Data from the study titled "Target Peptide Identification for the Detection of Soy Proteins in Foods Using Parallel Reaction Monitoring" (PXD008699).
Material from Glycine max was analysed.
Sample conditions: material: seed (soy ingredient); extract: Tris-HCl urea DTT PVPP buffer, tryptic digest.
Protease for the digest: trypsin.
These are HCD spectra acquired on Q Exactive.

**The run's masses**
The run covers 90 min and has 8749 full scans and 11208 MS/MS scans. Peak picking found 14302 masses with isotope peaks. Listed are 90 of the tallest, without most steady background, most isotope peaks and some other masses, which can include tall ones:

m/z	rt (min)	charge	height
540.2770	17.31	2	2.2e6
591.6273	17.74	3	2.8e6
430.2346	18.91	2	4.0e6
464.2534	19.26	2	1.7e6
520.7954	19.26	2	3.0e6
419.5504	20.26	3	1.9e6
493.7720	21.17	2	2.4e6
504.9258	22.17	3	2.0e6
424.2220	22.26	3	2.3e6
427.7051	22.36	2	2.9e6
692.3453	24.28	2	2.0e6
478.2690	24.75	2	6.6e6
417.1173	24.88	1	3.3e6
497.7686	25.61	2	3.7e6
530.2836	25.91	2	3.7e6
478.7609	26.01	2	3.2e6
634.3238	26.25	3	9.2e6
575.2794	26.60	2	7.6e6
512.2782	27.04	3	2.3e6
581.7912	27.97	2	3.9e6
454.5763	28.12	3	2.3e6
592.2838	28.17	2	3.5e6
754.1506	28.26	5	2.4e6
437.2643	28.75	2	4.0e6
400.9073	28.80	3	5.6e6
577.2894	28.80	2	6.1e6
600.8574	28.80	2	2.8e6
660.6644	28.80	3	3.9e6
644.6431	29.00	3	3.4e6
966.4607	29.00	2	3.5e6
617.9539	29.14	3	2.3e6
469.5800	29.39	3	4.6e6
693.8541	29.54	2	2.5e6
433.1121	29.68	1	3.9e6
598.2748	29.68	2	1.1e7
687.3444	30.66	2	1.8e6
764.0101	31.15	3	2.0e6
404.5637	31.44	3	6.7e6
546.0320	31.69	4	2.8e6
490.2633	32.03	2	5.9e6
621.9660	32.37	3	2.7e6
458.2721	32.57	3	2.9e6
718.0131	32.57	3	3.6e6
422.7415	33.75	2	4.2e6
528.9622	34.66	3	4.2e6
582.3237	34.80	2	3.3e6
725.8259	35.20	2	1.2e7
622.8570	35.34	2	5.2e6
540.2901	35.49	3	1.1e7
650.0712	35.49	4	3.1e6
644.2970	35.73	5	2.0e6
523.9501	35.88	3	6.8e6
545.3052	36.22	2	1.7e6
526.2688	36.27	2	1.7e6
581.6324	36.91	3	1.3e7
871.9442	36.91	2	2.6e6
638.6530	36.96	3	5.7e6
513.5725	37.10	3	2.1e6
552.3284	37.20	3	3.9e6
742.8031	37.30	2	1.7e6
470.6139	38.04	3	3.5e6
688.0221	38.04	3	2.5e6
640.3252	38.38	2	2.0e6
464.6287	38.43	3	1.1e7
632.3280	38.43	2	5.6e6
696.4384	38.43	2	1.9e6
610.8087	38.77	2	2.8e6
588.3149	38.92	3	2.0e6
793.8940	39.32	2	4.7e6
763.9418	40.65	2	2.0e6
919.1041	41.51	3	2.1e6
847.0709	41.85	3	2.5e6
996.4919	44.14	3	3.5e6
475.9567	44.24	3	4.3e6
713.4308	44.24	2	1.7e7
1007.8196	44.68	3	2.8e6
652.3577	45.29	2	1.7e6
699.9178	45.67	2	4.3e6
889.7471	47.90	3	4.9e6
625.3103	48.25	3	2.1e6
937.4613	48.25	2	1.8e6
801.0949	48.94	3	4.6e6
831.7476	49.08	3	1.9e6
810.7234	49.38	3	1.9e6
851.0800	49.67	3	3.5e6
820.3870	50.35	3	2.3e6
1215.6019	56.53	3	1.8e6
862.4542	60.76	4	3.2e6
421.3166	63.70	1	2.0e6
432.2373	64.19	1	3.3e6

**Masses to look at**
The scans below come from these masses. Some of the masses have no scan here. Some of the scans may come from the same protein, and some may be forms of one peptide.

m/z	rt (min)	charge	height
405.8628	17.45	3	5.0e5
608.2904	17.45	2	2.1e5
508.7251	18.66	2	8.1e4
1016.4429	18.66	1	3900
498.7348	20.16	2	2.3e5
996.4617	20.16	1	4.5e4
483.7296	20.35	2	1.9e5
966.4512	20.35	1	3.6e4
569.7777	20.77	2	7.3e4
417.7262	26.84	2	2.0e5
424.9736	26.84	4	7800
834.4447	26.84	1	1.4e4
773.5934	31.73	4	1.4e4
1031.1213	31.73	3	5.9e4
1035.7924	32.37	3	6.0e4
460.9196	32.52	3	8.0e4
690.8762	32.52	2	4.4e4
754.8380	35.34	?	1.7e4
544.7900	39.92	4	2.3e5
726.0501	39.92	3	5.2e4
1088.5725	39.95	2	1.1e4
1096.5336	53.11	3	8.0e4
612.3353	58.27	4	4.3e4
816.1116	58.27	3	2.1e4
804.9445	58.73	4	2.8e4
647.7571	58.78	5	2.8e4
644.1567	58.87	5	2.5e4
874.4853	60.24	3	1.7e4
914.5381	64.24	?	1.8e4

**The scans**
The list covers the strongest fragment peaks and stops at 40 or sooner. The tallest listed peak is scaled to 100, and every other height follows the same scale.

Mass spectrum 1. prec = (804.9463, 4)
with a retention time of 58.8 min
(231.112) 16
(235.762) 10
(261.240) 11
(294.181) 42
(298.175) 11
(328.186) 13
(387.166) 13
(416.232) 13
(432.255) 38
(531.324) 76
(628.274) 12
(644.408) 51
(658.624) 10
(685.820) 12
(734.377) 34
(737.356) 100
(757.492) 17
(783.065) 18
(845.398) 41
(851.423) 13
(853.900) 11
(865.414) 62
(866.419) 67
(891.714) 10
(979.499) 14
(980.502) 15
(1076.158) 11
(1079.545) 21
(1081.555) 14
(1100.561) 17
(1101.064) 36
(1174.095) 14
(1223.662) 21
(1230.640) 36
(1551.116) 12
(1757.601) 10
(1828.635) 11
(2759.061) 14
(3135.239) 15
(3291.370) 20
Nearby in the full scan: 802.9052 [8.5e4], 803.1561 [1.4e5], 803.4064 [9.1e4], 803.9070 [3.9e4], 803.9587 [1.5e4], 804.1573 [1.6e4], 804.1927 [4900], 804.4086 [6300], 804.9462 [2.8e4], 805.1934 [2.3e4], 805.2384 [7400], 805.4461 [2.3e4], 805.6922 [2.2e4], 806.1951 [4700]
Fragment assignments: 328.186 (b3), 432.255 (y4), 531.324 (y5), 644.408 (y6), 757.492 (y7), 783.065 (b21^3), 1100.561 (b20^2), 1101.064 (b20^2 13C), 1174.095 (b21^2), 1223.662 (y22^2), 1230.640 (b22^2)
Peptide: VVELMAKPNTLFLPHHADADFLLLVLSGR
Confidence: fairly confident
Source protein: Cupin type-1 domain-containing protein (GLYMA_10G246500, A0A0R0HYM3)

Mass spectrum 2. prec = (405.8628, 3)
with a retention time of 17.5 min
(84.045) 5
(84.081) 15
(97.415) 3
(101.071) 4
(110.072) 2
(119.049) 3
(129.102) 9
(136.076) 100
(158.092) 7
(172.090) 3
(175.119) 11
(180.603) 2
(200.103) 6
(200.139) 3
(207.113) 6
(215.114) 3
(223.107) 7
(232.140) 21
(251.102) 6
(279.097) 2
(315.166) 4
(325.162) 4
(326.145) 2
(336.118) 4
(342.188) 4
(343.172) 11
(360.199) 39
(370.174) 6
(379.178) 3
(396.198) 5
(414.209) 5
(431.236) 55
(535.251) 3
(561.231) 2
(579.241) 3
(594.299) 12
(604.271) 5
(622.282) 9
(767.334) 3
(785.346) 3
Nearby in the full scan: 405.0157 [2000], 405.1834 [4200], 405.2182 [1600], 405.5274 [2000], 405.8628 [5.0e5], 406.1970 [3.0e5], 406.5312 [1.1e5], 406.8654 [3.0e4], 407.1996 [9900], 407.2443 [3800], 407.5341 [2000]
Fragment assignments: 84.045 (imm(Q-NH3)), 84.081 (imm(K-NH3)), 101.071 (imm(Q)), 136.076 (imm(Y)), 158.092 (y1-NH3), 172.090 (y3-NH3^2), 175.119 (y1), 180.603 (y3^2), 200.103 (int(AQ)), 200.139 (b2), 215.114 (y2-NH3), 223.107 (int(SY-CO)), 232.140 (y2), 251.102 (int(SY)), 279.097 (int(DY)), 315.166 (b3), 336.118 (int(DYG)), 342.188 (y3-H2O), 343.172 (y3-NH3), 360.199 (y3), 414.209 (y4-NH3), 431.236 (y4), 535.251 (b5), 594.299 (y5), 604.271 (b6-H2O), 622.282 (b6), 767.334 (b7-H2O), 785.346 (b7)
Peptide: AKDYGSYAQGR
Confidence: confident
Source protein: Oleosin (LOC100301903, C3VHQ8)

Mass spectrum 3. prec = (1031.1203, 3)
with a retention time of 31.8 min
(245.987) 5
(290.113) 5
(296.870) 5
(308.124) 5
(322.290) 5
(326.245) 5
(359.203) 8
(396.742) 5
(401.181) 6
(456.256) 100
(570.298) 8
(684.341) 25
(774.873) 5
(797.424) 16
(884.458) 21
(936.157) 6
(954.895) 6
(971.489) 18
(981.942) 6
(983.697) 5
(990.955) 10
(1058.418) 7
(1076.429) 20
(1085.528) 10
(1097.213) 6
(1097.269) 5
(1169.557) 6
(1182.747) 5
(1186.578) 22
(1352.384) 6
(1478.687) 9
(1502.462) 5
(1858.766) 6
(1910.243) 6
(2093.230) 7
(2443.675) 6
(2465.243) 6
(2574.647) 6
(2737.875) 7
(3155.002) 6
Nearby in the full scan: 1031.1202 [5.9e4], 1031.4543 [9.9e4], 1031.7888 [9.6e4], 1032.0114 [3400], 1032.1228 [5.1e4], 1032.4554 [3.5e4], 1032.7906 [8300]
Fragment assignments: 290.113 (b3-H2O), 308.124 (b3), 359.203 (y3), 456.256 (y4), 570.298 (y5), 684.341 (y6), 797.424 (y7), 884.458 (y8), 971.489 (y9), 990.955 (y18-NH3^2), 1076.429 (b11-H2O), 1085.528 (y10), 1169.557 (y11-NH3), 1186.578 (y11), 1478.687 (y13)
Peptide: GSYSYGTSYGAPYGTTYETNSSINNPPSR
Confidence: fairly confident
Source protein: a variant or close relative of Oleosin (LOC100301903, C3VHQ8)

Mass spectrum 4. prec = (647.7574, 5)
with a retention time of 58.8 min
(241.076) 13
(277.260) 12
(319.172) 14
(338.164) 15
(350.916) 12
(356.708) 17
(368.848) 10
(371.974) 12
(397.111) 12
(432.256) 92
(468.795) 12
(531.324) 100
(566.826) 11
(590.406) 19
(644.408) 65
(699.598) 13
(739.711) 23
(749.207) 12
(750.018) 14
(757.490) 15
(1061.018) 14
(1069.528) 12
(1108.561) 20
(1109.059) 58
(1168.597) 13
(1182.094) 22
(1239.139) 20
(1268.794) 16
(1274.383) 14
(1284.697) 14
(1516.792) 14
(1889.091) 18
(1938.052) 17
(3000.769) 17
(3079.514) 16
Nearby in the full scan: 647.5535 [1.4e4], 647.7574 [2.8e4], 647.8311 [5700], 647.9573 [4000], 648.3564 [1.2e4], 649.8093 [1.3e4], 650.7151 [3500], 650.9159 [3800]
Fragment assignments: 319.172 (y3), 432.256 (y4), 531.324 (y5), 644.408 (y6), 757.490 (y7), 1108.561 (b20^2), 1109.059 (b20^2 13C), 1182.094 (b21^2)
Peptide: VVELM[Oxidation]AKPNTLFLPHHADADFLLLVLSGR selected as M+2
Confidence: fairly confident
Source protein: Cupin type-1 domain-containing protein (GLYMA_10G246500, A0A0R0HYM3)

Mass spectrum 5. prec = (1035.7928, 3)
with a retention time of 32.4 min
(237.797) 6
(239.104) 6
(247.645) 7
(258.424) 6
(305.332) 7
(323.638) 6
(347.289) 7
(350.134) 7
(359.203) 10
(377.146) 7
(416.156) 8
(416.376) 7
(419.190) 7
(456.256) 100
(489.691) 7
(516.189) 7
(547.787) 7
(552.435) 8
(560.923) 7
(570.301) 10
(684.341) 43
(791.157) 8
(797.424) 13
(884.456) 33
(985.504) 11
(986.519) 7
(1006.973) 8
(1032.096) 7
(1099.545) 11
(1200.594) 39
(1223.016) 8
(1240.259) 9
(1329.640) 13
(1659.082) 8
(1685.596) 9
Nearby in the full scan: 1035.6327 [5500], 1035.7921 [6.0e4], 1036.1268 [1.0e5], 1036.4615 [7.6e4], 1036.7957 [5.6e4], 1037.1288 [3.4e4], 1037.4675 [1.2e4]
Fragment assignments: 359.203 (y3), 377.146 (b4-H2O), 419.190 (int(PYGT)), 456.256 (y4), 570.301 (y5), 684.341 (y6), 797.424 (y7), 884.456 (y8), 985.504 (y9), 1099.545 (y10), 1200.594 (y11), 1329.640 (y12)
Peptide: GSYSYGTSYGAPYGTTYETNTSINNPPSR
Confidence: fairly confident
Source protein: Oleosin (LOC100301903, C3VHQ8)

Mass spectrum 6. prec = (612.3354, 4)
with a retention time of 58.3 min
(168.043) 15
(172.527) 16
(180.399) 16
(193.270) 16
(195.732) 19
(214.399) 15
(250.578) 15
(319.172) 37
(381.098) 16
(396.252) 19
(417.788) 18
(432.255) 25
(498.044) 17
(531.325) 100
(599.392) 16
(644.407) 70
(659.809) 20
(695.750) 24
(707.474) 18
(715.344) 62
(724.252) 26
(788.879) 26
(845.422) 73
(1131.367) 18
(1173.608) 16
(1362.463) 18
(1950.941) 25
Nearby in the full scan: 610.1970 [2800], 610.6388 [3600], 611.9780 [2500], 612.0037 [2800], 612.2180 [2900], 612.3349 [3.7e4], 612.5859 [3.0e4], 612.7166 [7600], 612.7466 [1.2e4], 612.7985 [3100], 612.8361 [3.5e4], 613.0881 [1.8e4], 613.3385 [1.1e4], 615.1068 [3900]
Against scan 1, this peptide measures about 770.44 Da lighter. Recurring here: that scan's y4, y5 and y6. Shifted by that mass, divided by the ion's charge: that scan's b20^2 to 715.344 (b13^2 here), b21^2 to 788.879 (b14^2 here), b22^2 to 845.422 (b15^2 here).
Fragment assignments: 319.172 (y3), 432.255 (y4), 531.325 (y5), 644.407 (y6), 715.344 (b13^2), 788.879 (b14^2), 845.422 (b15^2)
Peptide: PNTLFLPHHADADFLLLVLSGR
Confidence: fairly confident
Source protein: Cupin type-1 domain-containing protein (GLYMA_10G246500, A0A0R0HYM3)

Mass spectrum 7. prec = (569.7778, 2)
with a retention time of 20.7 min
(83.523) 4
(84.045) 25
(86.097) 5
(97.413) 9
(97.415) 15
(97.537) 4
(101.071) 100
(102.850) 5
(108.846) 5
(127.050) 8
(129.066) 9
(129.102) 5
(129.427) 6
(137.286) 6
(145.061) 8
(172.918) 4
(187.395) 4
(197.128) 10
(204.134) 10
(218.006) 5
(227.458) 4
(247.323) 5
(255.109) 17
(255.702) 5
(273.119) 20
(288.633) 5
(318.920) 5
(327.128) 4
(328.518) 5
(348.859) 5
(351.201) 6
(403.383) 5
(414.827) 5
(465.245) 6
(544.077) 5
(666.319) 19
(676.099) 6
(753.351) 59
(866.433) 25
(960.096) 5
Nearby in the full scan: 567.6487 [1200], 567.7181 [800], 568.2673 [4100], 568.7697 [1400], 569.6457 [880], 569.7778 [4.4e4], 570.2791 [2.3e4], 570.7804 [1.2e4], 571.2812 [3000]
Fragment assignments: 84.045 (imm(Q-NH3)), 86.097 (imm(L/I)), 101.071 (imm(Q)), 127.050 (b2-H2O), 129.102 (y1-H2O), 145.061 (b2), 204.134 (y2), 255.109 (b3-H2O), 273.119 (b3), 351.201 (y3), 465.245 (y4), 666.319 (y6), 753.351 (y7), 866.433 (y8)
Peptide: GSQISSNNFGK
Confidence: confident
Source protein: Cupin type-1 domain-containing protein (GLYMA_10G246500, A0A0R0HYM3)

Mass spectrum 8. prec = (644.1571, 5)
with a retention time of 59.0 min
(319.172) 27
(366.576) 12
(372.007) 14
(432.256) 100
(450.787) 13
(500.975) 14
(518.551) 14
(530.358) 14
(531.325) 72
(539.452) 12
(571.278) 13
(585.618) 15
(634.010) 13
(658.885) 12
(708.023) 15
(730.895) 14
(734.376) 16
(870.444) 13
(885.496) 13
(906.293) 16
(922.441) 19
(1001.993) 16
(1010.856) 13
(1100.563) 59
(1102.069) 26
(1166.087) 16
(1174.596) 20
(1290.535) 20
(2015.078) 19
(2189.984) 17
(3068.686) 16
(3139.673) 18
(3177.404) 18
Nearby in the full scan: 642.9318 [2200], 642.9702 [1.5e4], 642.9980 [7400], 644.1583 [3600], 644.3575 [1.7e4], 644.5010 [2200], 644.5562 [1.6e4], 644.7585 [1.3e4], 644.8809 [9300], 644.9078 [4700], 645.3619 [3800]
Same neutral mass as scan 1, at another charge and at about the same time. The peaks in common include scan 1's b20^2, y4 and y5.
Fragment assignments: 319.172 (y3), 432.256 (y4), 531.325 (y5), 1100.563 (b20^2)
Peptide: VVELMAKPNTLFLPHHADADFLLLVLSGR
Confidence: tentative
Source protein: Cupin type-1 domain-containing protein (GLYMA_10G246500, A0A0R0HYM3), if the peptide is right

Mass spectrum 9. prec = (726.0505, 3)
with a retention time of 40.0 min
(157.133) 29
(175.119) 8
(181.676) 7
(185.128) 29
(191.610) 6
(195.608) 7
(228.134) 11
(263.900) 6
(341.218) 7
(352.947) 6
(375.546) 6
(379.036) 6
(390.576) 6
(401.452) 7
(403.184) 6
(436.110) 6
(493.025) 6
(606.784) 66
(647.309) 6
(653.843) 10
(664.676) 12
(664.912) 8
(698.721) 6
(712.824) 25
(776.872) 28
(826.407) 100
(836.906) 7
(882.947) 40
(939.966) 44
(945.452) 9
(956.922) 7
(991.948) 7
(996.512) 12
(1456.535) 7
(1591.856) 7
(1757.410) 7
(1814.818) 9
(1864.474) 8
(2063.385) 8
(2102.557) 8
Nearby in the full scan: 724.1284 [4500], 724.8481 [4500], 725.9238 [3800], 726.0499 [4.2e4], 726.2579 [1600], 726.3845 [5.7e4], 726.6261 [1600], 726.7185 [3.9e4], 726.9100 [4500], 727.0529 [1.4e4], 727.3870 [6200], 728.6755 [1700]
Fragment assignments: 157.133 (a2), 175.119 (y1), 185.128 (b2), 228.134 (int(IN)), 341.218 (int(LIN)), 606.784 (y9^2), 664.676 (y16^3), 712.824 (y11^2), 776.872 (y12^2), 826.407 (y6), 882.947 (y14^2), 939.966 (y15^2), 996.512 (y16^2)
Peptide: ALINLVKPDDRDPYYLDR
Confidence: fairly confident
Source protein: Cupin type-1 domain-containing protein (GLYMA_10G246500, A0A0R0HYM3)

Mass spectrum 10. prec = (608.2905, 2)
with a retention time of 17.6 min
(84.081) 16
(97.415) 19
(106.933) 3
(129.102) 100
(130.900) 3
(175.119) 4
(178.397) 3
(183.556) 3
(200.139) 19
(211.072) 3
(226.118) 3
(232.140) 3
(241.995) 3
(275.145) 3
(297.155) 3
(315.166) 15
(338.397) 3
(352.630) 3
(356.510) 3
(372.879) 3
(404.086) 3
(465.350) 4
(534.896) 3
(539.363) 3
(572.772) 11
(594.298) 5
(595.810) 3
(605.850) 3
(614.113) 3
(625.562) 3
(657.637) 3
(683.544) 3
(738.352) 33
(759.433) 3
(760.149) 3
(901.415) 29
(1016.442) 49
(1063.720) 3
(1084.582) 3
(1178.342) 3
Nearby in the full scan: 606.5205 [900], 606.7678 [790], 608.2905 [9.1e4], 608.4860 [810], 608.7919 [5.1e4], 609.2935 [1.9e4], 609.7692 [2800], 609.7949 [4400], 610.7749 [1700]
Same neutral mass as scan 2, in a different charge state and at about the same time. The peaks in common include that scan's b2, b3, y1, y2 and y5.
Fragment assignments: 84.081 (imm(K-NH3)), 175.119 (y1), 200.139 (b2), 232.140 (y2), 297.155 (b3-H2O), 315.166 (b3), 572.772 (y10^2), 594.298 (y5), 738.352 (y7), 901.415 (y8), 1016.442 (y9)
Peptide: AKDYGSYAQGR
Confidence: confident
Source protein: Oleosin (LOC100301903, C3VHQ8)

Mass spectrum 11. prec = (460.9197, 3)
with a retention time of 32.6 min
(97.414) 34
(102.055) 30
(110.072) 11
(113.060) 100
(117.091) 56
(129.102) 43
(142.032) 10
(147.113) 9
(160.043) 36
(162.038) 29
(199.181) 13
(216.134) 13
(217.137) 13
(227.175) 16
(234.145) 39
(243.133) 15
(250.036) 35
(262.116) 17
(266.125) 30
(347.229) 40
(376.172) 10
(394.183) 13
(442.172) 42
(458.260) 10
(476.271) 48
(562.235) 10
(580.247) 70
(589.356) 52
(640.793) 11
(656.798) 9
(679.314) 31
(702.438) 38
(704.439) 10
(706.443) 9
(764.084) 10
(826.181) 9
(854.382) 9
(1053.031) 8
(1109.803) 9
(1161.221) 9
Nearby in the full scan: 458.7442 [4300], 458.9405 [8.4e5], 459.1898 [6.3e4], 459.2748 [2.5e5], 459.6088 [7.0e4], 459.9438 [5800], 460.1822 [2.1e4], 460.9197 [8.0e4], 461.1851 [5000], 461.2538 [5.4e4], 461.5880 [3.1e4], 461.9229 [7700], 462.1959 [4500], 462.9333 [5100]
Fragment assignments: 102.055 (imm(E)), 110.072 (imm(H)), 129.102 (y1-H2O), 147.113 (y1), 199.181 (int(IL-CO)), 216.134 (y2-H2O), 227.175 (int(IL)), 234.145 (y2), 243.133 (int(LE)), 262.116 (b4^2), 266.125 (b2), 347.229 (y3), 376.172 (b3-H2O), 394.183 (b3), 458.260 (y4-H2O), 476.271 (y4), 562.235 (b5-H2O), 580.247 (b5), 589.356 (y5), 679.314 (b6), 702.438 (y6)
Peptide: HQQEGVILELSK
Confidence: confident
Source protein: Cupin type-1 domain-containing protein (GLYMA_10G246500, A0A0R0HYM3)

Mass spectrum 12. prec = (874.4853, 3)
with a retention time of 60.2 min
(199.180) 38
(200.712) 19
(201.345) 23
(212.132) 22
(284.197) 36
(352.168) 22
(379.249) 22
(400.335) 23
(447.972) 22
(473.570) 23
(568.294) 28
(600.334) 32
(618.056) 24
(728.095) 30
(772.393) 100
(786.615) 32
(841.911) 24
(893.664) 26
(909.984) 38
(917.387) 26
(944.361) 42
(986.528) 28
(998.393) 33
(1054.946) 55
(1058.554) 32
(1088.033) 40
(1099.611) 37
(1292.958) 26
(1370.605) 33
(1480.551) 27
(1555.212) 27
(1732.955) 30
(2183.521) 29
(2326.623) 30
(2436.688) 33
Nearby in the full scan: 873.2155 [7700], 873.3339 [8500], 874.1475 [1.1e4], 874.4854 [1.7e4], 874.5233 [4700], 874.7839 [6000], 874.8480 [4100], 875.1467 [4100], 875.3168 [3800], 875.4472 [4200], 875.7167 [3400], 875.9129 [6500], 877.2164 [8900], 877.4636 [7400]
Fragment assignments: none made
Peptide: none found

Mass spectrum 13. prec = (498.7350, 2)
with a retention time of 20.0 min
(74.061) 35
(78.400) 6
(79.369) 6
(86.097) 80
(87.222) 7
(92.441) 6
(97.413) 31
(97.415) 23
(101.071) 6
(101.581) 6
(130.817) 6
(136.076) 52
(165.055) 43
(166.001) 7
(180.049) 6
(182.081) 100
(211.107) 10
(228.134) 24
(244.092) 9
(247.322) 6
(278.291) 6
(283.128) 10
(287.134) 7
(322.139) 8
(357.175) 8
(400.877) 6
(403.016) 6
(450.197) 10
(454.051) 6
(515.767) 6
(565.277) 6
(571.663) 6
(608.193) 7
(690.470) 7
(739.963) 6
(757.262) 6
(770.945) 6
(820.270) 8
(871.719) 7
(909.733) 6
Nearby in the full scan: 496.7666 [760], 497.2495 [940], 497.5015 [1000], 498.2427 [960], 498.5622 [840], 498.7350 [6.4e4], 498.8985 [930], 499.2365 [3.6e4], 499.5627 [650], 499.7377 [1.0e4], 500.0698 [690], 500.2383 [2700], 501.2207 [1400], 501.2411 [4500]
Fragment assignments: 74.061 (imm(T)), 86.097 (imm(L/I)), 101.071 (imm(Q)), 136.076 (imm(Y)), 182.081 (y1), 211.107 (b2-NH3), 228.134 (b2), 244.092 (int(NE)), 283.128 (y2), 287.134 (int(TQG)), 322.139 (y3-H2O), 357.175 (b3), 450.197 (y4-H2O)
Peptide: INEATQGTY
Confidence: confident
Source protein: a variant or close relative of Oleosin (LOC100301903, C3VHQ8)

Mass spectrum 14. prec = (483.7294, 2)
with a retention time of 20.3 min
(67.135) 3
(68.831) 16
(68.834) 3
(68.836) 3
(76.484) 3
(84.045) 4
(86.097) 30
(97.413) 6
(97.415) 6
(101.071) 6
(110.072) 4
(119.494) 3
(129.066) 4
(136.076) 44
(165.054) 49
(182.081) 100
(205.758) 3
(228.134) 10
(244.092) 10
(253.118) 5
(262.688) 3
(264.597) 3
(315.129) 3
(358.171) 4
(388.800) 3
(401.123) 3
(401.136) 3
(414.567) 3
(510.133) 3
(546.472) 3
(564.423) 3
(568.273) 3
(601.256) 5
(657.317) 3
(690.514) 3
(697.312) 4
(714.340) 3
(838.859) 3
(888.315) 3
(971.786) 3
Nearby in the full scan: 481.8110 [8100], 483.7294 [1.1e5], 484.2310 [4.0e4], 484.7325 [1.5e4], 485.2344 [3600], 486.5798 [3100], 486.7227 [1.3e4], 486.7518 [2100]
Fragment assignments: 84.045 (imm(E-H2O)), 86.097 (imm(L/I)), 101.071 (imm(Q)), 129.066 (int(GA)), 136.076 (imm(Y)), 182.081 (y1), 228.134 (b2), 244.092 (int(NE)), 253.118 (y2), 315.129 (int(NEA)), 358.171 (int(ATQG)), 657.317 (b6), 697.312 (b7-NH3), 714.340 (b7)
Peptide: INEATQGAY
Confidence: confident
Source protein: Oleosin (LOC100301903, C3VHQ8)

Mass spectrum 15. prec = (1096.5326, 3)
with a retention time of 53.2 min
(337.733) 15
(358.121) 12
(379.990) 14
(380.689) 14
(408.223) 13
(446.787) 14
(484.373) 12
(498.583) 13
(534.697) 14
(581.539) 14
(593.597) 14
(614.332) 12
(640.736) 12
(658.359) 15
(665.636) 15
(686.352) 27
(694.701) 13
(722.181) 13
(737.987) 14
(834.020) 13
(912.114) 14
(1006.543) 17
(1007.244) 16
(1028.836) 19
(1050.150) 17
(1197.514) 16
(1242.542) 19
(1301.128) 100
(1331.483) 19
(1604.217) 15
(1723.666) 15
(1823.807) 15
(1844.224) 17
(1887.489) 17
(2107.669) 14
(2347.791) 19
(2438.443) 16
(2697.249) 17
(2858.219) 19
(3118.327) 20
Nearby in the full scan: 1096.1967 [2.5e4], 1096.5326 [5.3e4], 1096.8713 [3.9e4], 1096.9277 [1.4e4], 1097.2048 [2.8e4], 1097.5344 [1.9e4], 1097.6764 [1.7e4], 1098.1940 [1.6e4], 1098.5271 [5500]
Fragment assignments: none made
Peptide: no reliable match

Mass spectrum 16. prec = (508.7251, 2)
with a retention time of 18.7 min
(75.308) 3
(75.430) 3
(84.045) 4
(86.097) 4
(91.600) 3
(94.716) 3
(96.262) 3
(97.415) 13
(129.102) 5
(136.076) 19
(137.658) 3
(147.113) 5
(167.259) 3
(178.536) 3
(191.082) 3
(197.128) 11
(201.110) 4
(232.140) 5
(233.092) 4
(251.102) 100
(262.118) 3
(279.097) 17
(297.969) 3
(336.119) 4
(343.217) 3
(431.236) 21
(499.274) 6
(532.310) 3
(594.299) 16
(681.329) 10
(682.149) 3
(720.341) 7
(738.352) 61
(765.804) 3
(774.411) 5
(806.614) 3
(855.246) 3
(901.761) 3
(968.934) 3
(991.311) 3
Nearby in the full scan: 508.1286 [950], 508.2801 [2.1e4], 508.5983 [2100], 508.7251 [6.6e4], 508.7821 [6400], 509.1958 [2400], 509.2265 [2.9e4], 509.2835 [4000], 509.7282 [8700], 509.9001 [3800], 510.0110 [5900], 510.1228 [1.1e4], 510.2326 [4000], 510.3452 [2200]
Relative to scan 10, this peptide measures about 199.13 Da lighter. The peaks in common include scan 10's y2, y5 and y7.
Fragment assignments: 84.045 (imm(Q-NH3)), 136.076 (imm(Y)), 232.140 (y2), 251.102 (a2), 279.097 (b2), 336.119 (b3), 431.236 (y4), 594.299 (y5), 681.329 (y6), 720.341 (y7-H2O), 738.352 (y7)
Peptide: DYGSYAQGR
Confidence: confident
Source protein: Oleosin (LOC100301903, C3VHQ8)

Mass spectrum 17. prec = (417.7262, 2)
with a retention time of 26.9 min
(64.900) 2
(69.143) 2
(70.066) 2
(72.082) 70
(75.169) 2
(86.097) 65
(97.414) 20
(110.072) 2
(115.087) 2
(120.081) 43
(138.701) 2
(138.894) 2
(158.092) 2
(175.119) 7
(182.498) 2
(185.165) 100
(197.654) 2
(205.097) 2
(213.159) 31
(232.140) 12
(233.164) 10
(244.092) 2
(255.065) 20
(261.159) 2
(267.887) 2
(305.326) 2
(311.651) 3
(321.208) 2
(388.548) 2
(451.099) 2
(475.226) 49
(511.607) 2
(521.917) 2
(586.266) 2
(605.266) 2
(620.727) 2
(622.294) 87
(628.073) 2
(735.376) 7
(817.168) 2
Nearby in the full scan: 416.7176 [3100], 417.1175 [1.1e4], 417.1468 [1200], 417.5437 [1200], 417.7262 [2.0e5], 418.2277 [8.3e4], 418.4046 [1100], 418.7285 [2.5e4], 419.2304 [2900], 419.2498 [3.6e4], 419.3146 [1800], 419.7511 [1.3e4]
Fragment assignments: 72.082 (imm(V)), 86.097 (imm(L/I)), 120.081 (imm(F)), 158.092 (y1-NH3), 175.119 (y1), 185.165 (a2), 205.097 (int(FG)), 213.159 (b2), 232.140 (y2), 233.164 (int(LF-CO)), 244.092 (int(GGE)), 261.159 (int(LF)), 311.651 (y6^2), 475.226 (y5), 605.266 (y6-NH3), 622.294 (y6), 735.376 (y7)
Peptide: VLFGGEGR
Confidence: confident
Source protein: Cupin type-1 domain-containing protein (GLYMA_10G246500, A0A0R0HYM3)

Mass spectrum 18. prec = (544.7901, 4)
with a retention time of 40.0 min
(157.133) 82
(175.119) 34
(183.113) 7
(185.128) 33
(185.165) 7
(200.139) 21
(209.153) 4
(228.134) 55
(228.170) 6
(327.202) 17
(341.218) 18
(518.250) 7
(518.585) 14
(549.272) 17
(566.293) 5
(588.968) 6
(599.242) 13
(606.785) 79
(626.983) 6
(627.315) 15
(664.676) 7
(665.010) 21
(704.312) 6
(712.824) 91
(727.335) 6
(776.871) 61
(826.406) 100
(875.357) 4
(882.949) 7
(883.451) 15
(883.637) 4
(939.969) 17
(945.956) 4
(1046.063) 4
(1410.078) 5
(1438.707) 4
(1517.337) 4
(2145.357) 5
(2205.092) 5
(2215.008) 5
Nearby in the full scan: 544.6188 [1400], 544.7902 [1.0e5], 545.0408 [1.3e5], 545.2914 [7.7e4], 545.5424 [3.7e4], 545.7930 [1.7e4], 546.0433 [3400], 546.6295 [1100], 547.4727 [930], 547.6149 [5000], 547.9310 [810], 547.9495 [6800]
The same neutral mass as scan 9, at another charge and at about the same time. Recurring here: scan 9's y1, y6, y9^2, y11^2, y12^2, y14^2, y15^2 and y16^3.
Fragment assignments: 157.133 (a2), 175.119 (y1), 185.128 (b2), 200.139 (int(IN-CO)), 228.134 (int(IN)), 228.170 (int(VK)), 327.202 (int(NLV)), 341.218 (int(LIN)), 518.250 (y12^3), 549.272 (y8^2), 566.293 (y4), 588.968 (y14^3), 599.242 (int(PDDRD)), 606.785 (y9^2), 626.983 (y15^3), 664.676 (y16^3), 704.312 (y11-NH3^2), 712.824 (y11^2), 776.871 (y12^2), 826.406 (y6), 882.949 (y14^2), 939.969 (y15^2)
Peptide: ALINLVKPDDRDPYYLDR
Confidence: confident
Source protein: Cupin type-1 domain-containing protein (GLYMA_10G246500, A0A0R0HYM3)

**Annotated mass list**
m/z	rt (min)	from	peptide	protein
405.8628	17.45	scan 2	AKDYGSYAQGR	Oleosin (C3VHQ8)
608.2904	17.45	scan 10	AKDYGSYAQGR	Oleosin (C3VHQ8)
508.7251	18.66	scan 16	DYGSYAQGR	Oleosin (C3VHQ8)
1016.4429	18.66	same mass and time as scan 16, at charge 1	DYGSYAQGR	Oleosin (C3VHQ8)
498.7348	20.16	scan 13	INEATQGTY	a variant or close relative of Oleosin (C3VHQ8)
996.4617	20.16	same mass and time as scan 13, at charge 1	INEATQGTY	a variant or close relative of Oleosin (C3VHQ8)
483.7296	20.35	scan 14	INEATQGAY	Oleosin (C3VHQ8)
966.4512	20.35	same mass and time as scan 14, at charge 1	INEATQGAY	Oleosin (C3VHQ8)
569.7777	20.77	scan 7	GSQISSNNFGK	Cupin type-1 domain-containing protein (A0A0R0HYM3)
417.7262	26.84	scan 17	VLFGGEGR	Cupin type-1 domain-containing protein (A0A0R0HYM3)
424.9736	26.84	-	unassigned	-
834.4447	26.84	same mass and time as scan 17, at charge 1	VLFGGEGR	Cupin type-1 domain-containing protein (A0A0R0HYM3)
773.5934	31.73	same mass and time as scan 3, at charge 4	GSYSYGTSYGAPYGTTYETNSSINNPPSR	a variant or close relative of Oleosin (C3VHQ8)
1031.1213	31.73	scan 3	GSYSYGTSYGAPYGTTYETNSSINNPPSR	a variant or close relative of Oleosin (C3VHQ8)
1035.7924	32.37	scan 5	GSYSYGTSYGAPYGTTYETNTSINNPPSR	Oleosin (C3VHQ8)
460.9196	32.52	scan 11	HQQEGVILELSK	Cupin type-1 domain-containing protein (A0A0R0HYM3)
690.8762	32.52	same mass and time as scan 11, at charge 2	HQQEGVILELSK	Cupin type-1 domain-containing protein (A0A0R0HYM3)
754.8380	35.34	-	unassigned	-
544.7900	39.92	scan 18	ALINLVKPDDRDPYYLDR	Cupin type-1 domain-containing protein (A0A0R0HYM3)
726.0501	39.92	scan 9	ALINLVKPDDRDPYYLDR	Cupin type-1 domain-containing protein (A0A0R0HYM3)
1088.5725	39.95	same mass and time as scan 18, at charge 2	ALINLVKPDDRDPYYLDR	Cupin type-1 domain-containing protein (A0A0R0HYM3)
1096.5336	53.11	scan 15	unassigned	-
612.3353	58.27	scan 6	PNTLFLPHHADADFLLLVLSGR	Cupin type-1 domain-containing protein (A0A0R0HYM3)
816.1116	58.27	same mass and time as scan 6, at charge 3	PNTLFLPHHADADFLLLVLSGR	Cupin type-1 domain-containing protein (A0A0R0HYM3)
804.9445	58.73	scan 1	VVELMAKPNTLFLPHHADADFLLLVLSGR	Cupin type-1 domain-containing protein (A0A0R0HYM3)
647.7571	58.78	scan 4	VVELM[Oxidation]AKPNTLFLPHHADADFLLLVLSGR selected as M+2	Cupin type-1 domain-containing protein (A0A0R0HYM3)
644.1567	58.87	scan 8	VVELMAKPNTLFLPHHADADFLLLVLSGR (uncertain)	Cupin type-1 domain-containing protein (A0A0R0HYM3), if the peptide is right
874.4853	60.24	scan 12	unassigned	-
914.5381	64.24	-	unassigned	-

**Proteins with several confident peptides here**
- Scans 1, 4, 6, 7, 9, 11, 17 and 18: 6 peptides of Cupin type-1 domain-containing protein (GLYMA_10G246500, A0A0R0HYM3). These scans cover residues 232-278, 353-360, 362-373 and 402-412 of its 596 residues. Scan 8 may belong here too.
- Scans 2, 3, 5, 10, 13, 14 and 16: 6 peptides of Oleosin (LOC100301903, C3VHQ8) or of its close relatives.